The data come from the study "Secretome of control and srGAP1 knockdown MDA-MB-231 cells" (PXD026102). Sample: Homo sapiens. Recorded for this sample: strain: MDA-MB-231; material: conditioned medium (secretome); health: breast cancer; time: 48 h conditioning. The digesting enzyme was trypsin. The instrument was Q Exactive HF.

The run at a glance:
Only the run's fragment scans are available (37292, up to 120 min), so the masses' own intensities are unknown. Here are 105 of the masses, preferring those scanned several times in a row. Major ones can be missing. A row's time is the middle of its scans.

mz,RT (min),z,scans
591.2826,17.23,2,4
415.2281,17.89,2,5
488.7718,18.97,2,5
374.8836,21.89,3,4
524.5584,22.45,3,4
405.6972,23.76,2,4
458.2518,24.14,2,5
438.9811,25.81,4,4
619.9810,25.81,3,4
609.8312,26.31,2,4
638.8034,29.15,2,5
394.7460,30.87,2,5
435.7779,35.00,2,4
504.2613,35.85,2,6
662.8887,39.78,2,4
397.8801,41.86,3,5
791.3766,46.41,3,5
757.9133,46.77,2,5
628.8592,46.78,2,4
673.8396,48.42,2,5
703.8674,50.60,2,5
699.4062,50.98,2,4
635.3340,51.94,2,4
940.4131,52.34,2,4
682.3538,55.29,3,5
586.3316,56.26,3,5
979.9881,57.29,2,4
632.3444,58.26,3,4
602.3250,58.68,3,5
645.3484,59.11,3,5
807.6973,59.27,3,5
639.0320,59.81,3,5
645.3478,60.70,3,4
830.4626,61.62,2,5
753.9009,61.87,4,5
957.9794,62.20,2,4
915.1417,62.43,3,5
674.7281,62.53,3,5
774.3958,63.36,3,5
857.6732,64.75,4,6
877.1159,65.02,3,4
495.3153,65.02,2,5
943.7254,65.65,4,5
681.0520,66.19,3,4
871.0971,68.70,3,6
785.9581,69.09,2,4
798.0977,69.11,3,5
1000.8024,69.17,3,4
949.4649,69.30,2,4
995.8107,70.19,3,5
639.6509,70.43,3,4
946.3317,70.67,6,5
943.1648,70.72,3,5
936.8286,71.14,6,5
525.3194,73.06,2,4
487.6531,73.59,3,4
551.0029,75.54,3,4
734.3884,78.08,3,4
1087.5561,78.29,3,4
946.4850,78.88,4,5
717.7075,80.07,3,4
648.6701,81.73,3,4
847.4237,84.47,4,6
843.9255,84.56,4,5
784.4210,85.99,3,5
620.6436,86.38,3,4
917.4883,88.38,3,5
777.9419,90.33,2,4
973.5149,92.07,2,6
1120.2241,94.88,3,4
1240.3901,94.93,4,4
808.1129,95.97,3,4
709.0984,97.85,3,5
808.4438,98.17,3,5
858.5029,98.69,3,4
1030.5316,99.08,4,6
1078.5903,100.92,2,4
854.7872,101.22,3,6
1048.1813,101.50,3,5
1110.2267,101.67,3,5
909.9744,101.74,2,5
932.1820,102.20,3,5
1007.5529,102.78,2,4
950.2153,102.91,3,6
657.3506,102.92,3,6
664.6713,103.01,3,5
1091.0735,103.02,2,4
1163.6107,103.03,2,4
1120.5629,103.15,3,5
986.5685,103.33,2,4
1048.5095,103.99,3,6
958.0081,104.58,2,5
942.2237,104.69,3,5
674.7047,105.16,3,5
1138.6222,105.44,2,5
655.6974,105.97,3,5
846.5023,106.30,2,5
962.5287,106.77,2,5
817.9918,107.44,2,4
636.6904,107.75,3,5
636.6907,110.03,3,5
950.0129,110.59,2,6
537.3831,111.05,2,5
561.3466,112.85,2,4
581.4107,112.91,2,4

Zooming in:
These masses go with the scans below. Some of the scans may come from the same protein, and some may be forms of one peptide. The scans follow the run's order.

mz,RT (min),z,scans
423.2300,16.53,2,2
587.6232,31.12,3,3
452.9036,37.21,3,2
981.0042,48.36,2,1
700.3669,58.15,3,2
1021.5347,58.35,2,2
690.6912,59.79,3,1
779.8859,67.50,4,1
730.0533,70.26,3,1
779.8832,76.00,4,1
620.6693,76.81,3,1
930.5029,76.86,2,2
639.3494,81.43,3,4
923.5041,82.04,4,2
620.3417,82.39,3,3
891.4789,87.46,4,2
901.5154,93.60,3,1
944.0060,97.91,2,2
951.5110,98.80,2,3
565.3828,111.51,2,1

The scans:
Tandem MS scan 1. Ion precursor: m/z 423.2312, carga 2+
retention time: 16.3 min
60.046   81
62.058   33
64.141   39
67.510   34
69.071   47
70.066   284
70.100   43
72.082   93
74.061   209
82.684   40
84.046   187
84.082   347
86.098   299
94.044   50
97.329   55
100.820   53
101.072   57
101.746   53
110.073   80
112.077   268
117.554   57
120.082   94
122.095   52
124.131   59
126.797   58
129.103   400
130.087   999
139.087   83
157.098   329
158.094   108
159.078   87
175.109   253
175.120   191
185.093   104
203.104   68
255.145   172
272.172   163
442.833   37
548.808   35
First choice: KDDKSPR [85%]
Fragment matches:
84.08 → imm. K-NH3
70.07 → imm. P
175.12 → y1
255.15 → y2-NH3
272.17 → y2
158.09 → y1-NH3
60.05 → imm. S

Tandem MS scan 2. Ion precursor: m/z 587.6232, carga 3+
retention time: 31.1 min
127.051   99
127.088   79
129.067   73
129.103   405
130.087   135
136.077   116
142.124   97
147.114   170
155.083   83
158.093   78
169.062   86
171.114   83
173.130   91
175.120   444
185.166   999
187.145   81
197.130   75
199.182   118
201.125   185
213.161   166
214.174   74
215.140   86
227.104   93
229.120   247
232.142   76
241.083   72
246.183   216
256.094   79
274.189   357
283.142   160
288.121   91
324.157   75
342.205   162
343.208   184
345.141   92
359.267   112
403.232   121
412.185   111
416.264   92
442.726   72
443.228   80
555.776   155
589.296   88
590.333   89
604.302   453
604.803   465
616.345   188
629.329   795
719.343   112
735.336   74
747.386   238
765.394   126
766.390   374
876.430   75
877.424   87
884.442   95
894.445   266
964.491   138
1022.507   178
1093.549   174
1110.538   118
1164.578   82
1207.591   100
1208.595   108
First choice: AAPGQEPPEHMAELQR [90%]
Fragment matches:
604.80 → y10²⁺+i
604.30 → y10²⁺
175.12 → y1
747.39 → y6
616.35 → y5
555.78 → y9²⁺
1110.54 → y9
1208.60 → y10+i
1207.59 → y10
884.44 → y7
416.26 → y3
443.23 → y7²⁺+i
158.09 → y1-NH3
442.73 → y7²⁺

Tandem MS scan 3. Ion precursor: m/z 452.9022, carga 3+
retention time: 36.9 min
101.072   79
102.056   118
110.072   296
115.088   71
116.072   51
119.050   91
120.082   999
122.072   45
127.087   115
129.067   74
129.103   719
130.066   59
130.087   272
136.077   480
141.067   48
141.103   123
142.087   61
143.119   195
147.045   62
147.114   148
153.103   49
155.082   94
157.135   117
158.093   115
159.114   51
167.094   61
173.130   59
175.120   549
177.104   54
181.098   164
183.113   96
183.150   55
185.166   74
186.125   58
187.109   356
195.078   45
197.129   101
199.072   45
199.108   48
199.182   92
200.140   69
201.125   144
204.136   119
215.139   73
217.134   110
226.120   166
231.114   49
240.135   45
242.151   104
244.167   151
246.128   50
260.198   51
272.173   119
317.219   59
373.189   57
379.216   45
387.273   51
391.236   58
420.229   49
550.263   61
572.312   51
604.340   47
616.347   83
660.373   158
First choice: LAGAPSEDPQFPK [90%]
Fragment matches:
120.08 → imm. F
129.10 → y1-H2O
130.09 → y1-NH3
226.12 → int GAP
244.17 → y2
147.11 → y1
102.06 → imm. E
157.14 → a2
242.15 → b3
616.35 → y5
101.07 → imm. Q
391.24 → y3
373.19 → int PQF

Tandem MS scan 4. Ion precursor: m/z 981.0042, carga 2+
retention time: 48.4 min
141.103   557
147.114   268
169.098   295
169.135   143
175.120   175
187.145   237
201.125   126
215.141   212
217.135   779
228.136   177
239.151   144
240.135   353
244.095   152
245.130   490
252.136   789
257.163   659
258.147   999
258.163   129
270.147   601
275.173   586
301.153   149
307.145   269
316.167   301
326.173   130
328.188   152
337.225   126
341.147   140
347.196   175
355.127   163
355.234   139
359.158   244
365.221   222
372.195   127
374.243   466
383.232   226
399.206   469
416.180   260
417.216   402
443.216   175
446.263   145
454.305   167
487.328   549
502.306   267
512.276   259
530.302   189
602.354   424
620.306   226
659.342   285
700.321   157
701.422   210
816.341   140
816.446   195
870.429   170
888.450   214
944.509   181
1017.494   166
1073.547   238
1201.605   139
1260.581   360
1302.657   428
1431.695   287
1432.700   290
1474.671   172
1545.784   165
First choice: VPVSFEAMPMPEVTWLK [65%]; alternatively SAEQISDSVRRHMAAFR [10%]
The fragments do not clearly separate these candidates.
Fragment matches under the best match:
1302.66 → y11
1432.70 → y12+i
1431.70 → y12
659.34 → b6
147.11 → y1
502.31 → a5
383.23 → b4
365.22 → b4-H2O
530.30 → b5
169.14 → a2
355.23 → a4

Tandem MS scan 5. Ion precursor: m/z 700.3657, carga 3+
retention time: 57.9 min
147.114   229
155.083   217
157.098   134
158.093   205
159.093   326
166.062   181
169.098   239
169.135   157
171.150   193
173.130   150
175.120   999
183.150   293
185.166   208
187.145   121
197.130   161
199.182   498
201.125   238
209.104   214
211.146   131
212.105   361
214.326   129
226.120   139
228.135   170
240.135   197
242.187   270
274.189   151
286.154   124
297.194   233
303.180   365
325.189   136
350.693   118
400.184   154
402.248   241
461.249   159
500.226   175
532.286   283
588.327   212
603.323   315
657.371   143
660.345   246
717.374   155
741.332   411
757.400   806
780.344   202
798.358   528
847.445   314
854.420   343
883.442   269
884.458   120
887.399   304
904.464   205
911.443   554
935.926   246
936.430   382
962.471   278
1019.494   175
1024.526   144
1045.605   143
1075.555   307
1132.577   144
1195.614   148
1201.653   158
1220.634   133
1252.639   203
First choice: unassigned

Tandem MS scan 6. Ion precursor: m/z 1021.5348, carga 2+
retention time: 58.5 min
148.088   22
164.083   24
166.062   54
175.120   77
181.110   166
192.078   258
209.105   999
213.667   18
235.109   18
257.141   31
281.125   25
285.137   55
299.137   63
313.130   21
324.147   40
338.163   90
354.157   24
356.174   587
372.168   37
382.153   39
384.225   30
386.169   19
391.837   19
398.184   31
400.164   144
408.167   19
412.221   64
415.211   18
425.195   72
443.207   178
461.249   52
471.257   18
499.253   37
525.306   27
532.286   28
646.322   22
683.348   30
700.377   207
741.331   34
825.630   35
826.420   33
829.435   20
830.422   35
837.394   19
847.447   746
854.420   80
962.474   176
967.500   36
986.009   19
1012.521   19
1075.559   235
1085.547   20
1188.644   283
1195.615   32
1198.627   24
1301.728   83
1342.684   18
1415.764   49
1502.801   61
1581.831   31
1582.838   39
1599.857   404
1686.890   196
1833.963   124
First choice: AHFSPSNIILDFPAAGSAAR [99%]
Fragment matches:
209.11 → b2
847.45 → y9
356.17 → b3
1599.86 → y16
1188.64 → y12
1075.56 → y11
700.38 → y8
1686.89 → y17
443.21 → b4
962.47 → y10
181.11 → a2
1833.96 → y18
338.16 → b3-H2O
1301.73 → y13
854.42 → b8
175.12 → y1
425.20 → b4-H2O
412.22 → int PSNI
299.14 → int PSN
1502.80 → y15
285.14 → int HF
461.25 → y5
1415.76 → y14
1582.84 → y16-NH3
372.17 → int HFS
967.50 → b9
830.42 → y9-NH3
741.33 → b7
826.42 → a8
1195.62 → b11
257.14 → int HF-CO
683.35 → y8-NH3
532.29 → y6
525.31 → int PSNII
281.13 → int PSN-H2O
354.16 → int HFS-H2O
829.44 → y9-H2O
386.17 → int SPSN
837.39 → b8-NH3
1012.52 → precursor-H2O²⁺
986.01 → y19²⁺
1342.68 → b12
235.11 → int FS
415.21 → a4

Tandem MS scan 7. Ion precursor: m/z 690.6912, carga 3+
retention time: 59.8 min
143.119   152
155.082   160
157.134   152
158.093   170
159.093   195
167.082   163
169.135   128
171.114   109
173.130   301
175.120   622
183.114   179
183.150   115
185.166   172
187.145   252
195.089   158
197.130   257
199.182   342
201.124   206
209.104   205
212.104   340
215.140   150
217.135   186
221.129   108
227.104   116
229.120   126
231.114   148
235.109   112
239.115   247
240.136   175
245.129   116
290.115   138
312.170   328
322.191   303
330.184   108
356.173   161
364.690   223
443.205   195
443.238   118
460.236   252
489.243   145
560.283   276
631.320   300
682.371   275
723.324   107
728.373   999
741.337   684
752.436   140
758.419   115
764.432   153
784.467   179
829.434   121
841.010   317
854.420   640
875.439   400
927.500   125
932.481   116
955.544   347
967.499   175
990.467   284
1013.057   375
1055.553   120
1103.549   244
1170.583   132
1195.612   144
Against scan 6, this peptide measures about 28.00 Da heavier. Shared peaks include scan 6's b2, b3, b4, b7, b8, b9, b11 and y1. Shifted by that mass: that scan's y5 to 489.24, y6 to 560.28, y8 to 728.37, y9 to 875.44, y10 to 990.47.
First choice: AHFSPSNIILDFPAAGS(+27.99)AAR [85%]
Fragment matches:
728.37 → y8
741.34 → b7
854.42 → b8
175.12 → y1
875.44 → y9
631.32 → y7
990.47 → y10
560.28 → y6
1103.55 → y11
364.69 → y8²⁺
201.12 → int LD-CO
209.10 → b2
443.21 → b4
967.50 → b9
240.14 → int PAA
158.09 → y1-NH3
356.17 → b3
489.24 → y5
1195.61 → b11
229.12 → int LD
245.13 → y5²⁺
235.11 → int FS
723.32 → b7-H2O

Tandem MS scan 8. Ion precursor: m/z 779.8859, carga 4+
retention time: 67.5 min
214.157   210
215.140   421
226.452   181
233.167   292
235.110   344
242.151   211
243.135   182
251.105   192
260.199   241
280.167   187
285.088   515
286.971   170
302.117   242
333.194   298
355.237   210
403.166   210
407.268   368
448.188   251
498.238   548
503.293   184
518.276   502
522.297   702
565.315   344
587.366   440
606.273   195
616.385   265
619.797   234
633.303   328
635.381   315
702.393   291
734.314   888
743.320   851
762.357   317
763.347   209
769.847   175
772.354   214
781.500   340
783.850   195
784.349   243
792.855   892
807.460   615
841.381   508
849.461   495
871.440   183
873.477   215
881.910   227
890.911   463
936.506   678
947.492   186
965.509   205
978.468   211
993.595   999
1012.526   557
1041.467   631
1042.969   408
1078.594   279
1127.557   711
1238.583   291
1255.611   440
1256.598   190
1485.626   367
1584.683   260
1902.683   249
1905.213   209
First choice: ELC(+57.02)SAC(+57.02)HNERLDVPVWDVEATLN(+0.98)FLK [99%]
Fragment matches:
792.86 → b13²⁺
734.31 → b12-H2O²⁺
743.32 → b12²⁺
522.30 → y4
936.51 → y8
1041.47 → b17²⁺
807.46 → y7
498.24 → int PVWD
841.38 → b14²⁺
890.91 → b15²⁺
215.14 → a2
407.27 → y3
1485.63 → b12
635.38 → y5
1584.68 → b13
784.35 → b13-NH3²⁺
302.12 → int WD
260.20 → y2
881.91 → b15-H2O²⁺
403.17 → b3
783.85 → b13-H2O²⁺
243.14 → b2

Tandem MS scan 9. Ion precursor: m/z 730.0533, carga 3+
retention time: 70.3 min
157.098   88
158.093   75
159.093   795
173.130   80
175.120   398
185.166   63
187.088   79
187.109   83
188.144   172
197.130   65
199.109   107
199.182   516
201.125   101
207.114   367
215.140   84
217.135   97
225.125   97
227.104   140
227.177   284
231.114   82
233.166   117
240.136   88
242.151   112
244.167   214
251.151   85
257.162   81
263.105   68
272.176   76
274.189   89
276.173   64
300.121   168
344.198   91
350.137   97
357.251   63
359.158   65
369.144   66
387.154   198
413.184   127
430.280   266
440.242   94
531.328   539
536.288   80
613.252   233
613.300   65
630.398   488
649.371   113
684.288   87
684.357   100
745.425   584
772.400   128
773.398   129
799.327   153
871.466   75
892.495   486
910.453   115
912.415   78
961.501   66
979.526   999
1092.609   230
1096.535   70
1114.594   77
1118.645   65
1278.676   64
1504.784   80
First choice: LLAPSDSPEWLSFDVTGVVR [99%]
Fragment matches:
979.53 → y9
159.09 → imm. W
745.43 → y7
531.33 → y5
199.18 → a2
630.40 → y6
892.50 → y8
175.12 → y1
227.18 → b2
430.28 → y4
613.25 → int PSDSPE
1092.61 → y10
387.15 → int PSDS
300.12 → int PSD
227.10 → int PE
413.18 → int PEW
910.45 → b9
199.11 → int PE-CO
201.13 → int LS
684.36 → b7
350.14 → int SFD
274.19 → y2
157.10 → int GV
257.16 → y2-NH3
173.13 → int LS-CO
1504.78 → y13
158.09 → y1-NH3
1096.54 → b10
263.11 → int FD
613.30 → int PEWLS

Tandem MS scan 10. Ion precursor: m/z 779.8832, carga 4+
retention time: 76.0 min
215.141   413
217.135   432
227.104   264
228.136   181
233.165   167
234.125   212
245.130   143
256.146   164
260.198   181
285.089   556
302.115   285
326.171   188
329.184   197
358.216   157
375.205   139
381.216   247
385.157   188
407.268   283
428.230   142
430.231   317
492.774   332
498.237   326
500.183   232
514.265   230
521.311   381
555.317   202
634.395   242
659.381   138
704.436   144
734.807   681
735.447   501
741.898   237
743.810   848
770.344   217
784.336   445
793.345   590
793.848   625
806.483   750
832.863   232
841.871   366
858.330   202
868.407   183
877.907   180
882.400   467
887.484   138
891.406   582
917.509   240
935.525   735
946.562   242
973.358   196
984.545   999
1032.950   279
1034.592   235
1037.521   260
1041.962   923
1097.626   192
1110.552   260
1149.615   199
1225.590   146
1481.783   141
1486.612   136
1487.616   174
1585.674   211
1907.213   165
First choice: ELC(+57.02)SAC(+57.02)HN(+0.98)ERLDVPVWDVEATLNFLK [95%]
Fragment matches:
1041.96 → b17²⁺
743.81 → b12²⁺
806.48 → y7
935.53 → y8
734.81 → b12-H2O²⁺
793.85 → b13²⁺+i
793.35 → b13²⁺
891.41 → b15²⁺
735.45 → y6
882.40 → b15-H2O²⁺
784.34 → b13-H2O²⁺
215.14 → a2
521.31 → y4
841.87 → b14²⁺
498.24 → int PVWD
302.12 → int WD
407.27 → y3
1032.95 → b17-H2O²⁺
634.40 → y5
917.51 → y8-H2O
1034.59 → y9
832.86 → b14-H2O²⁺
514.27 → int N(+0.98)ERL
1585.67 → b13
858.33 → b7
1149.62 → y10
329.18 → int TLN
973.36 → b8
385.16 → b3-H2O
228.14 → int LN
260.20 → y2
1487.62 → b12+i
375.21 → int LNF
1486.61 → b12

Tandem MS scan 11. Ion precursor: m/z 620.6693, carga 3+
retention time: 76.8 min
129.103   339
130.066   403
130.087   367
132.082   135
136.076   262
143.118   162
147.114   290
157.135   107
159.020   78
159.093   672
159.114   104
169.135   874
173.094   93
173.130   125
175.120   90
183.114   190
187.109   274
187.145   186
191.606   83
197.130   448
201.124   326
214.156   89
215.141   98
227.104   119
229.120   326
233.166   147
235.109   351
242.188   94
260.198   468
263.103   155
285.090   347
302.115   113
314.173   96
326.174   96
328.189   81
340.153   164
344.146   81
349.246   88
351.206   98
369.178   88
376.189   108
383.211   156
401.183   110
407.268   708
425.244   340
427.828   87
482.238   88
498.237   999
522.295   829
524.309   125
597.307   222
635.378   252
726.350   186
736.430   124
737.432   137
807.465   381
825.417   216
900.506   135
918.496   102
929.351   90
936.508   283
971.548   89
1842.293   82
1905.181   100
Compared with scan 8, the neutral mass is about 1256.53 Da lighter. Recurring here: scan 8's y2, y3, y4, y5, y7 and y8.
First choice: LDVPVWDVEATLN(+0.98)FLK [99%]
Fragment matches:
498.24 → int PVWD
169.14 → int VP-CO
522.30 → y4
407.27 → y3
159.09 → imm. W
260.20 → y2
197.13 → int VP
807.47 → y7
130.09 → y1-NH3
235.11 → int N(+0.98)F-CO
425.24 → b4
129.10 → y1-H2O
229.12 → b2
201.12 → a2
147.11 → y1
936.51 → y8
635.38 → y5
597.31 → int PVWDV
825.42 → b7
187.15 → int TL-CO
726.35 → int PVWDVE
383.21 → int PVW
263.10 → int N(+0.98)F
524.31 → b5
736.43 → y6
302.12 → int WD
401.18 → int VWD
376.19 → int LN(+0.98)F
918.50 → y8-H2O
215.14 → int TL
242.19 → y2-H2O
173.09 → int AT
344.15 → int DVE
328.19 → b3

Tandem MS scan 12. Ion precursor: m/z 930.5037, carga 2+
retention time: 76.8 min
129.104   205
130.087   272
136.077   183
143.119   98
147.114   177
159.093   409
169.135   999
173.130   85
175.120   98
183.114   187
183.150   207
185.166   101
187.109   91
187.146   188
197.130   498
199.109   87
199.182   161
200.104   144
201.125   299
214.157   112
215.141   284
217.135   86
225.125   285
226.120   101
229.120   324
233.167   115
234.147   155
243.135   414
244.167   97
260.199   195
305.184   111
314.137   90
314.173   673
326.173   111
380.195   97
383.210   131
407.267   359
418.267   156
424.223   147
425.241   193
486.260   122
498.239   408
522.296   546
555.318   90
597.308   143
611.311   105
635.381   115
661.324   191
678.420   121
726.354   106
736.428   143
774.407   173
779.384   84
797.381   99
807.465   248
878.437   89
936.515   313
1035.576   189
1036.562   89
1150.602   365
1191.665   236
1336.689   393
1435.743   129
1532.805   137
Same neutral mass as scan 11, at another charge and at about the same time. Shared peaks include that scan's y1, y2, y3, y4, y5, y6, y7 and y8.
First choice: LDVPVWDVEATLN(+0.98)FLK [99%]
Fragment matches:
522.30 → y4
159.09 → imm. W
498.24 → int PVWD
1336.69 → y11
1150.60 → y10
407.27 → y3
229.12 → b2
936.52 → y8
201.13 → a2
130.09 → y1-NH3
807.47 → y7
129.10 → y1-H2O
260.20 → y2
425.24 → b4
1035.58 → y9
147.11 → y1
597.31 → int PVWDV
736.43 → y6
1532.81 → y13
383.21 → int PVW
1435.74 → y12
635.38 → y5
726.35 → int PVWDVE

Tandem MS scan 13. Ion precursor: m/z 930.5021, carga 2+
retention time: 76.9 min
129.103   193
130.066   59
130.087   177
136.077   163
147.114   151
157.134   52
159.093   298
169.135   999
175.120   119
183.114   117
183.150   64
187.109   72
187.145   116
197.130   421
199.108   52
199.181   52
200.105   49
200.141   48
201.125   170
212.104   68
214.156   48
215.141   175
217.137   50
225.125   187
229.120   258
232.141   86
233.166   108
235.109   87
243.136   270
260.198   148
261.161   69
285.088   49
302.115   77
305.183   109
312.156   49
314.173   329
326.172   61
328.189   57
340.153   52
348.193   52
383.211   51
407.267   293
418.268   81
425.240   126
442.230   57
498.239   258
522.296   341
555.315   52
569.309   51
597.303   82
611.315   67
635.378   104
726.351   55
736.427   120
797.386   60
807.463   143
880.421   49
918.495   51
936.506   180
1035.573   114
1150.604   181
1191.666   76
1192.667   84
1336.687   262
The same precursor as scan 12 and at about the same time. Shared peaks include scan 12's y4, y5, y6, y7, y8, y9, y10 and y11.
First choice: LDVPVWDVEATLN(+0.98)FLK [99%]
Fragment matches:
522.30 → y4
159.09 → imm. W
407.27 → y3
1336.69 → y11
498.24 → int PVWD
229.12 → b2
129.10 → y1-H2O
1150.60 → y10
936.51 → y8
130.09 → y1-NH3
201.13 → a2
147.11 → y1
260.20 → y2
807.46 → y7
425.24 → b4
736.43 → y6
1035.57 → y9
635.38 → y5
597.30 → int PVWDV
328.19 → b3
726.35 → int PVWDVE
383.21 → int PVW
918.50 → y8-H2O
312.16 → int DVP

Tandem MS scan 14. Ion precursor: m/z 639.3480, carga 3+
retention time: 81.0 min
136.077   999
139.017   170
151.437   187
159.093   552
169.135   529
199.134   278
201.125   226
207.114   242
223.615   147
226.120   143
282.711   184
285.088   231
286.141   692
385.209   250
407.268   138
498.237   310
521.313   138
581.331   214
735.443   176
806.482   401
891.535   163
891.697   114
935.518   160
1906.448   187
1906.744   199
Compared with scan 10, this peptide measures about 1200.48 Da lighter. Recurring here: scan 10's y3, y4, y6, y7 and y8.
First choice: (+57.02)-LDVPVWDVEATLNFLK [65%]; alternatively LD(+57.02)VPVWDVEATLNFLK [10%]
Same sequence; the site is what is uncertain.
Fragment matches under the best match:
286.14 → b2
159.09 → imm. W
806.48 → y7
498.24 → int PVWD
385.21 → b3
581.33 → b5
735.44 → y6
935.52 → y8
521.31 → y4
407.27 → y3

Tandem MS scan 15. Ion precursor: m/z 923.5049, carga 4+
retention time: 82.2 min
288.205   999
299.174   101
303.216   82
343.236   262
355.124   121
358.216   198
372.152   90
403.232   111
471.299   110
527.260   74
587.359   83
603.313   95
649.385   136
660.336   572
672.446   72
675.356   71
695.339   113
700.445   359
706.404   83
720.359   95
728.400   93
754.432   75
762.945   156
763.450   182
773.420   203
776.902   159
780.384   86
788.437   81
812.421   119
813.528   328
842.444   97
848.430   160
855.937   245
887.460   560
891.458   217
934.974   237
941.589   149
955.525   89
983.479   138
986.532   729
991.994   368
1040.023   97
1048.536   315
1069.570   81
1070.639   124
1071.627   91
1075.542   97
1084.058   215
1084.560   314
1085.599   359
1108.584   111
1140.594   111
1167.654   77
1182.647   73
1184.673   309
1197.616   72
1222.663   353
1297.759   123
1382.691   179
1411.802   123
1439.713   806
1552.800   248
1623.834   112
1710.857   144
First choice: KLTPFIIQENLNLALNSASAIGC(+57.02)HVVNIGAEDLR [99%]
Fragment matches:
288.21 → y2
1439.71 → y13
986.53 → y9
660.34 → y6
887.46 → y8
991.99 → y19²⁺
700.45 → b6
1085.60 → y10
1222.66 → y11
813.53 → b7
1048.54 → y20²⁺
1084.56 → y21²⁺+i
1184.67 → b10
343.24 → b3
1552.80 → y14
855.94 → y16²⁺
934.97 → y18²⁺
891.46 → y17²⁺
1084.06 → y21²⁺
773.42 → y7
358.22 → int PFI
763.45 → b13²⁺+i
1382.69 → y12
776.90 → y14²⁺
762.95 → b13²⁺
941.59 → b8
1710.86 → y16
983.48 → y19-NH3²⁺
649.39 → b11²⁺
1070.64 → b9
1411.80 → b12
1297.76 → b11
812.42 → y15²⁺
1623.83 → y15
1140.59 → y22²⁺
403.23 → y3
471.30 → b8²⁺
299.17 → int NLA
1075.54 → y21-NH3²⁺
1040.02 → y20-NH3²⁺
603.31 → y5
720.36 → y13²⁺
728.40 → int PFIIQE
372.15 → int QEN
706.40 → b12²⁺
587.36 → b5
1167.65 → b10-NH3
754.43 → b13-NH3²⁺
672.45 → a6
1197.62 → y23²⁺

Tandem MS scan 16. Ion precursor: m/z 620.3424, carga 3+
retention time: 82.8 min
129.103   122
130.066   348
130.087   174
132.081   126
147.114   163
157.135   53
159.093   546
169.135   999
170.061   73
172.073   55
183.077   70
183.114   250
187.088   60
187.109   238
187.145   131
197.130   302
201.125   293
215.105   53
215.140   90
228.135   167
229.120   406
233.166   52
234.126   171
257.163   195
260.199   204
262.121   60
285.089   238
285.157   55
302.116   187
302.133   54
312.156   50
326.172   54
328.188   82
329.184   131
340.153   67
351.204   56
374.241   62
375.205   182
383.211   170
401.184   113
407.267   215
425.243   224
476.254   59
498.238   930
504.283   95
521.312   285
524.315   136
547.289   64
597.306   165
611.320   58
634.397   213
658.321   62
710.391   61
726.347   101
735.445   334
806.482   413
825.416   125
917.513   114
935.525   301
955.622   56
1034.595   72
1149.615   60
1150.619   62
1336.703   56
Against scan 11, this peptide measures about 0.98 Da lighter. Recurring here: scan 11's b2, b3, b4, b5, b7, y1, y2 and y3. Shifted by that mass: scan 11's y4 to 521.31, y5 to 634.40, y6 to 735.45, y7 to 806.48, y8 to 935.53.
First choice: LDVPVWDVEATLNFLK [99%]
Fragment matches:
169.14 → int VP-CO
498.24 → int PVWD
159.09 → imm. W
806.48 → y7
229.12 → b2
735.45 → y6
197.13 → int VP
935.53 → y8
201.13 → a2
521.31 → y4
187.11 → int DV-CO
425.24 → b4
407.27 → y3
634.40 → y5
260.20 → y2
302.12 → int WD
375.21 → int LNF
130.09 → y1-NH3
234.13 → int NF-CO
383.21 → int PVW
228.14 → int LN
597.31 → int PVWDV
147.11 → y1
524.32 → b5
187.15 → int TL-CO
329.18 → int TLN
825.42 → b7
129.10 → y1-H2O
917.51 → y8-H2O
401.18 → int VWD
726.35 → int PVWDVE
504.28 → y4-NH3
215.14 → int TL
328.19 → b3
1034.60 → y9
1150.62 → y10+i
710.39 → b6
262.12 → int NF
1149.62 → y10
476.25 → int TLNF
215.11 → int DV
312.16 → int DVP

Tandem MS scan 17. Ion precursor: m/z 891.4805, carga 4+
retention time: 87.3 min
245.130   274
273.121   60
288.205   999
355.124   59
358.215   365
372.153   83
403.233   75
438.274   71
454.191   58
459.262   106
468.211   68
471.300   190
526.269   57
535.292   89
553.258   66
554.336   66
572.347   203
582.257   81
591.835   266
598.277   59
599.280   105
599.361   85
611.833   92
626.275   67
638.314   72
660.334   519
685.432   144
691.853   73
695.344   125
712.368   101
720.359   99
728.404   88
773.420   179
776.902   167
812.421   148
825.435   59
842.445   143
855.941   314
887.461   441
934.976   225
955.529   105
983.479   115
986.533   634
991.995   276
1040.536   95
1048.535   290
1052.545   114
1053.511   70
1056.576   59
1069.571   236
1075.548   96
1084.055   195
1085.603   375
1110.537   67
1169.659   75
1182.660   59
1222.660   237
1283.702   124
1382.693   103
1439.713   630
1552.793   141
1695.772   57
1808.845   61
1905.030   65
Against scan 15, the neutral mass is about 128.10 Da lighter. Recurring here: scan 15's y14, y14²⁺, y15²⁺, y16²⁺, y18²⁺, y19²⁺, y20²⁺ and y21²⁺. Shifted by that mass: that scan's b5 to 459.26 (b4 here), b6 to 572.35 (b5 here), b7 to 685.43 (b6 here), b10 to 1056.58 (b9 here), b11 to 1169.66 (b10 here).
First choice: LTPFIIQENLNLALNSASAIGC(+57.02)HVVNIGAEDLR [99%]
Fragment matches:
288.21 → y2
986.53 → y9
1439.71 → y13
660.33 → y6
887.46 → y8
1085.60 → y10
358.22 → int PFI
855.94 → y16²⁺
1048.54 → y20²⁺
992.00 → y19²⁺
245.13 → int PF
1222.66 → y11
934.98 → y18²⁺
572.35 → b5
1084.06 → y21²⁺
471.30 → int PFII
773.42 → y7
776.90 → y14²⁺
812.42 → y15²⁺
685.43 → b6
1552.79 → y14
1283.70 → b11
983.48 → y19-NH3²⁺
459.26 → b4
1382.69 → y12
720.36 → y13²⁺
1075.55 → y21-NH3²⁺
611.83 → y11²⁺
728.40 → int PFIIQE
599.36 → int PFIIQ
372.15 → int QEN
403.23 → y3
1169.66 → b10
691.85 → y12²⁺
554.34 → b5-H2O
273.12 → int NSA
1056.58 → b9
454.19 → int GC(+57.02)HV

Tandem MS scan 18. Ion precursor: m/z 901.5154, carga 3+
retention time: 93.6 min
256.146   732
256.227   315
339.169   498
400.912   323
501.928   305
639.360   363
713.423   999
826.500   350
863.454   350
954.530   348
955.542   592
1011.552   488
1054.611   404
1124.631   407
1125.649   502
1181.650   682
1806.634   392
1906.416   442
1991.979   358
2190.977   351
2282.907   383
First choice: FGLAHLMALGLGPWLAVEIPDLIQK [90%]
Fragment matches:
713.42 → y6
1181.65 → b12
955.54 → y8
1125.65 → y10
1011.55 → b10
1124.63 → b11
1054.61 → y9
639.36 → b6
826.50 → y7
954.53 → b9

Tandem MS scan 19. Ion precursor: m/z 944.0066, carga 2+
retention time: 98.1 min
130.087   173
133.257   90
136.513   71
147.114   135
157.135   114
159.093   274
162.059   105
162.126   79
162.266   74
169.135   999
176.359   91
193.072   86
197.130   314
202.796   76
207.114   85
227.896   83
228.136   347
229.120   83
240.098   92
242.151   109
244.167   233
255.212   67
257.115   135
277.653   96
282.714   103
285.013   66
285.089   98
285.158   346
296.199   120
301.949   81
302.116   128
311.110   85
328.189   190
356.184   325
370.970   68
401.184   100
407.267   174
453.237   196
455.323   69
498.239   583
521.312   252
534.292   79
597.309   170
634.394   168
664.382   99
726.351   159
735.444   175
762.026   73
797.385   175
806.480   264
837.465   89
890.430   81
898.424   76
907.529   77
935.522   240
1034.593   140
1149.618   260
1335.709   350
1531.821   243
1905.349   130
Relative to scan 16, this peptide measures about 27.99 Da heavier. Shared peaks include that scan's y3, y4, y5, y6, y7, y8, y9 and y10. Shifted by that mass: scan 16's b2 to 257.12, b3 to 356.18, b4 to 453.24.
First choice: (+27.99)-LDVPVWDVEATLNFLK [85%]
Fragment matches:
498.24 → int PVWD
1335.71 → y11
356.18 → b3
159.09 → imm. W
806.48 → y7
1149.62 → y10
521.31 → y4
1531.82 → y13
935.52 → y8
453.24 → b4
328.19 → a3
735.44 → y6
407.27 → y3
130.09 → y1-NH3
597.31 → int PVWDV
634.39 → y5
726.35 → int PVWDVE
1034.59 → y9
147.11 → y1
257.12 → b2
296.20 → int VPV
401.18 → int VWD
229.12 → a2
534.29 → b5-H2O

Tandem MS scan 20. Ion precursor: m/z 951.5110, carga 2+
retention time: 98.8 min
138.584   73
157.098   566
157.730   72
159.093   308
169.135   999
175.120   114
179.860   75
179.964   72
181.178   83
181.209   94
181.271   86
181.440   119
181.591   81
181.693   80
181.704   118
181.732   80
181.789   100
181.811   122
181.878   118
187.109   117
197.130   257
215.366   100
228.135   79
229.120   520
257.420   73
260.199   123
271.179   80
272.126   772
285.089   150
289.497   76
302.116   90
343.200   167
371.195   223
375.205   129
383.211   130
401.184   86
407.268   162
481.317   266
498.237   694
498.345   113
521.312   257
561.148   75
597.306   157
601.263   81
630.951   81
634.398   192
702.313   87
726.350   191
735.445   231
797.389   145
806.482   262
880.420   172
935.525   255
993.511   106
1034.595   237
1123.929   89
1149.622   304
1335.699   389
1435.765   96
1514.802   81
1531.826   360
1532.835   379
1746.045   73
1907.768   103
Relative to scan 16, the neutral mass is about 43.00 Da heavier. Recurring here: scan 16's y3, y4, y5, y6, y7, y8, y9 and y10. Shifted by that mass: that scan's b2 to 272.13, b3 to 371.20.
First choice: (+43.01)-LDVPVWDVEATLNFLK [90%]
Fragment matches:
169.14 → int VP-CO
272.13 → b2
498.24 → int PVWD
157.10 → b1
229.12 → int VE
1335.70 → y11
1532.84 → y13+i
1531.83 → y13
159.09 → imm. W
1149.62 → y10
806.48 → y7
197.13 → int VP
521.31 → y4
935.53 → y8
1034.60 → y9
735.45 → y6
371.20 → b3
634.40 → y5
726.35 → int PVWDVE
343.20 → a3
407.27 → y3
597.31 → int PVWDV
383.21 → int PVW
375.21 → int LNF
260.20 → y2
302.12 → int WD
401.18 → int VWD
1514.80 → y13-NH3
228.14 → int LN

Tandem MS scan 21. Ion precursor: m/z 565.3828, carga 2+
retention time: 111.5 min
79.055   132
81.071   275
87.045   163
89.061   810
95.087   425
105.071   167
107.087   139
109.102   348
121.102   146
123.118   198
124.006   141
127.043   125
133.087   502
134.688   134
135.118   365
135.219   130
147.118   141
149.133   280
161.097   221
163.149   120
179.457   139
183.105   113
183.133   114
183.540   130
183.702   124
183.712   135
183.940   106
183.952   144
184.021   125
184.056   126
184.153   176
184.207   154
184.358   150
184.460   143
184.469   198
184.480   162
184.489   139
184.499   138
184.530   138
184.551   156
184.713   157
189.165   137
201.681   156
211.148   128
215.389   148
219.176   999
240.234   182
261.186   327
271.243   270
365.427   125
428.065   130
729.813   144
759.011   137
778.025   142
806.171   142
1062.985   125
First choice: no confident match

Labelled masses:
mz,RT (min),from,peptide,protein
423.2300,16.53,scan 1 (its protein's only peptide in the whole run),KDDKSPR,ZFP91 (rests on one peptide)
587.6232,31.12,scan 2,AAPGQEPPEHMAELQR,QSOX1
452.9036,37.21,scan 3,LAGAPSEDPQFPK,QSOX1
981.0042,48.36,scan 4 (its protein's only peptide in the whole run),VPVSFEAMPMPEVTWLK (uncertain),"IGFN1 (or a close relative), if the peptide is right (rests on one peptide)"
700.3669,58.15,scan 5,unknown,-
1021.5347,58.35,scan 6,AHFSPSNIILDFPAAGSAAR,QSOX1
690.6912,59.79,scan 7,AHFSPSNIILDFPAAGS(+27.99)AAR,QSOX1
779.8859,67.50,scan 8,ELC(+57.02)SAC(+57.02)HNERLDVPVWDVEATLN(+0.98)FLK,QSOX1
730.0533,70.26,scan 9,LLAPSDSPEWLSFDVTGVVR,TGFB1
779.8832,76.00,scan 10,ELC(+57.02)SAC(+57.02)HN(+0.98)ERLDVPVWDVEATLNFLK,QSOX1
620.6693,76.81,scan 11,LDVPVWDVEATLN(+0.98)FLK,QSOX1
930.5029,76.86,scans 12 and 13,LDVPVWDVEATLN(+0.98)FLK,QSOX1
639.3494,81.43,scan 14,(+57.02)-LDVPVWDVEATLNFLK (uncertain),"QSOX1, if the peptide is right"
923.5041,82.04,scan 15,KLTPFIIQENLNLALNSASAIGC(+57.02)HVVNIGAEDLR,PLS3
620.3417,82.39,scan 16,LDVPVWDVEATLNFLK,QSOX1
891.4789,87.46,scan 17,LTPFIIQENLNLALNSASAIGC(+57.02)HVVNIGAEDLR,PLS3
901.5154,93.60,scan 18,FGLAHLMALGLGPWLAVEIPDLIQK,UFC1
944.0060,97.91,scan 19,(+27.99)-LDVPVWDVEATLNFLK,QSOX1
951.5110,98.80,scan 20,(+43.01)-LDVPVWDVEATLNFLK,QSOX1
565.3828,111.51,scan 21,unknown,-

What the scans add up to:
- Scans 2, 3, 6, 7, 8, 10, 11, 12, 13, 16, 19 and 20: 5 peptides of Sulfhydryl oxidase 1 (QSOX1, O00391). These scans cover residues 488-500, 507-552 and 615-630 of its 747 residues. Scan 14 may belong here too.
- Scans 15 and 17: 2 peptides of Plastin-3 (PLS3, P13797). These scans cover residues 187-220 of its 630 residues.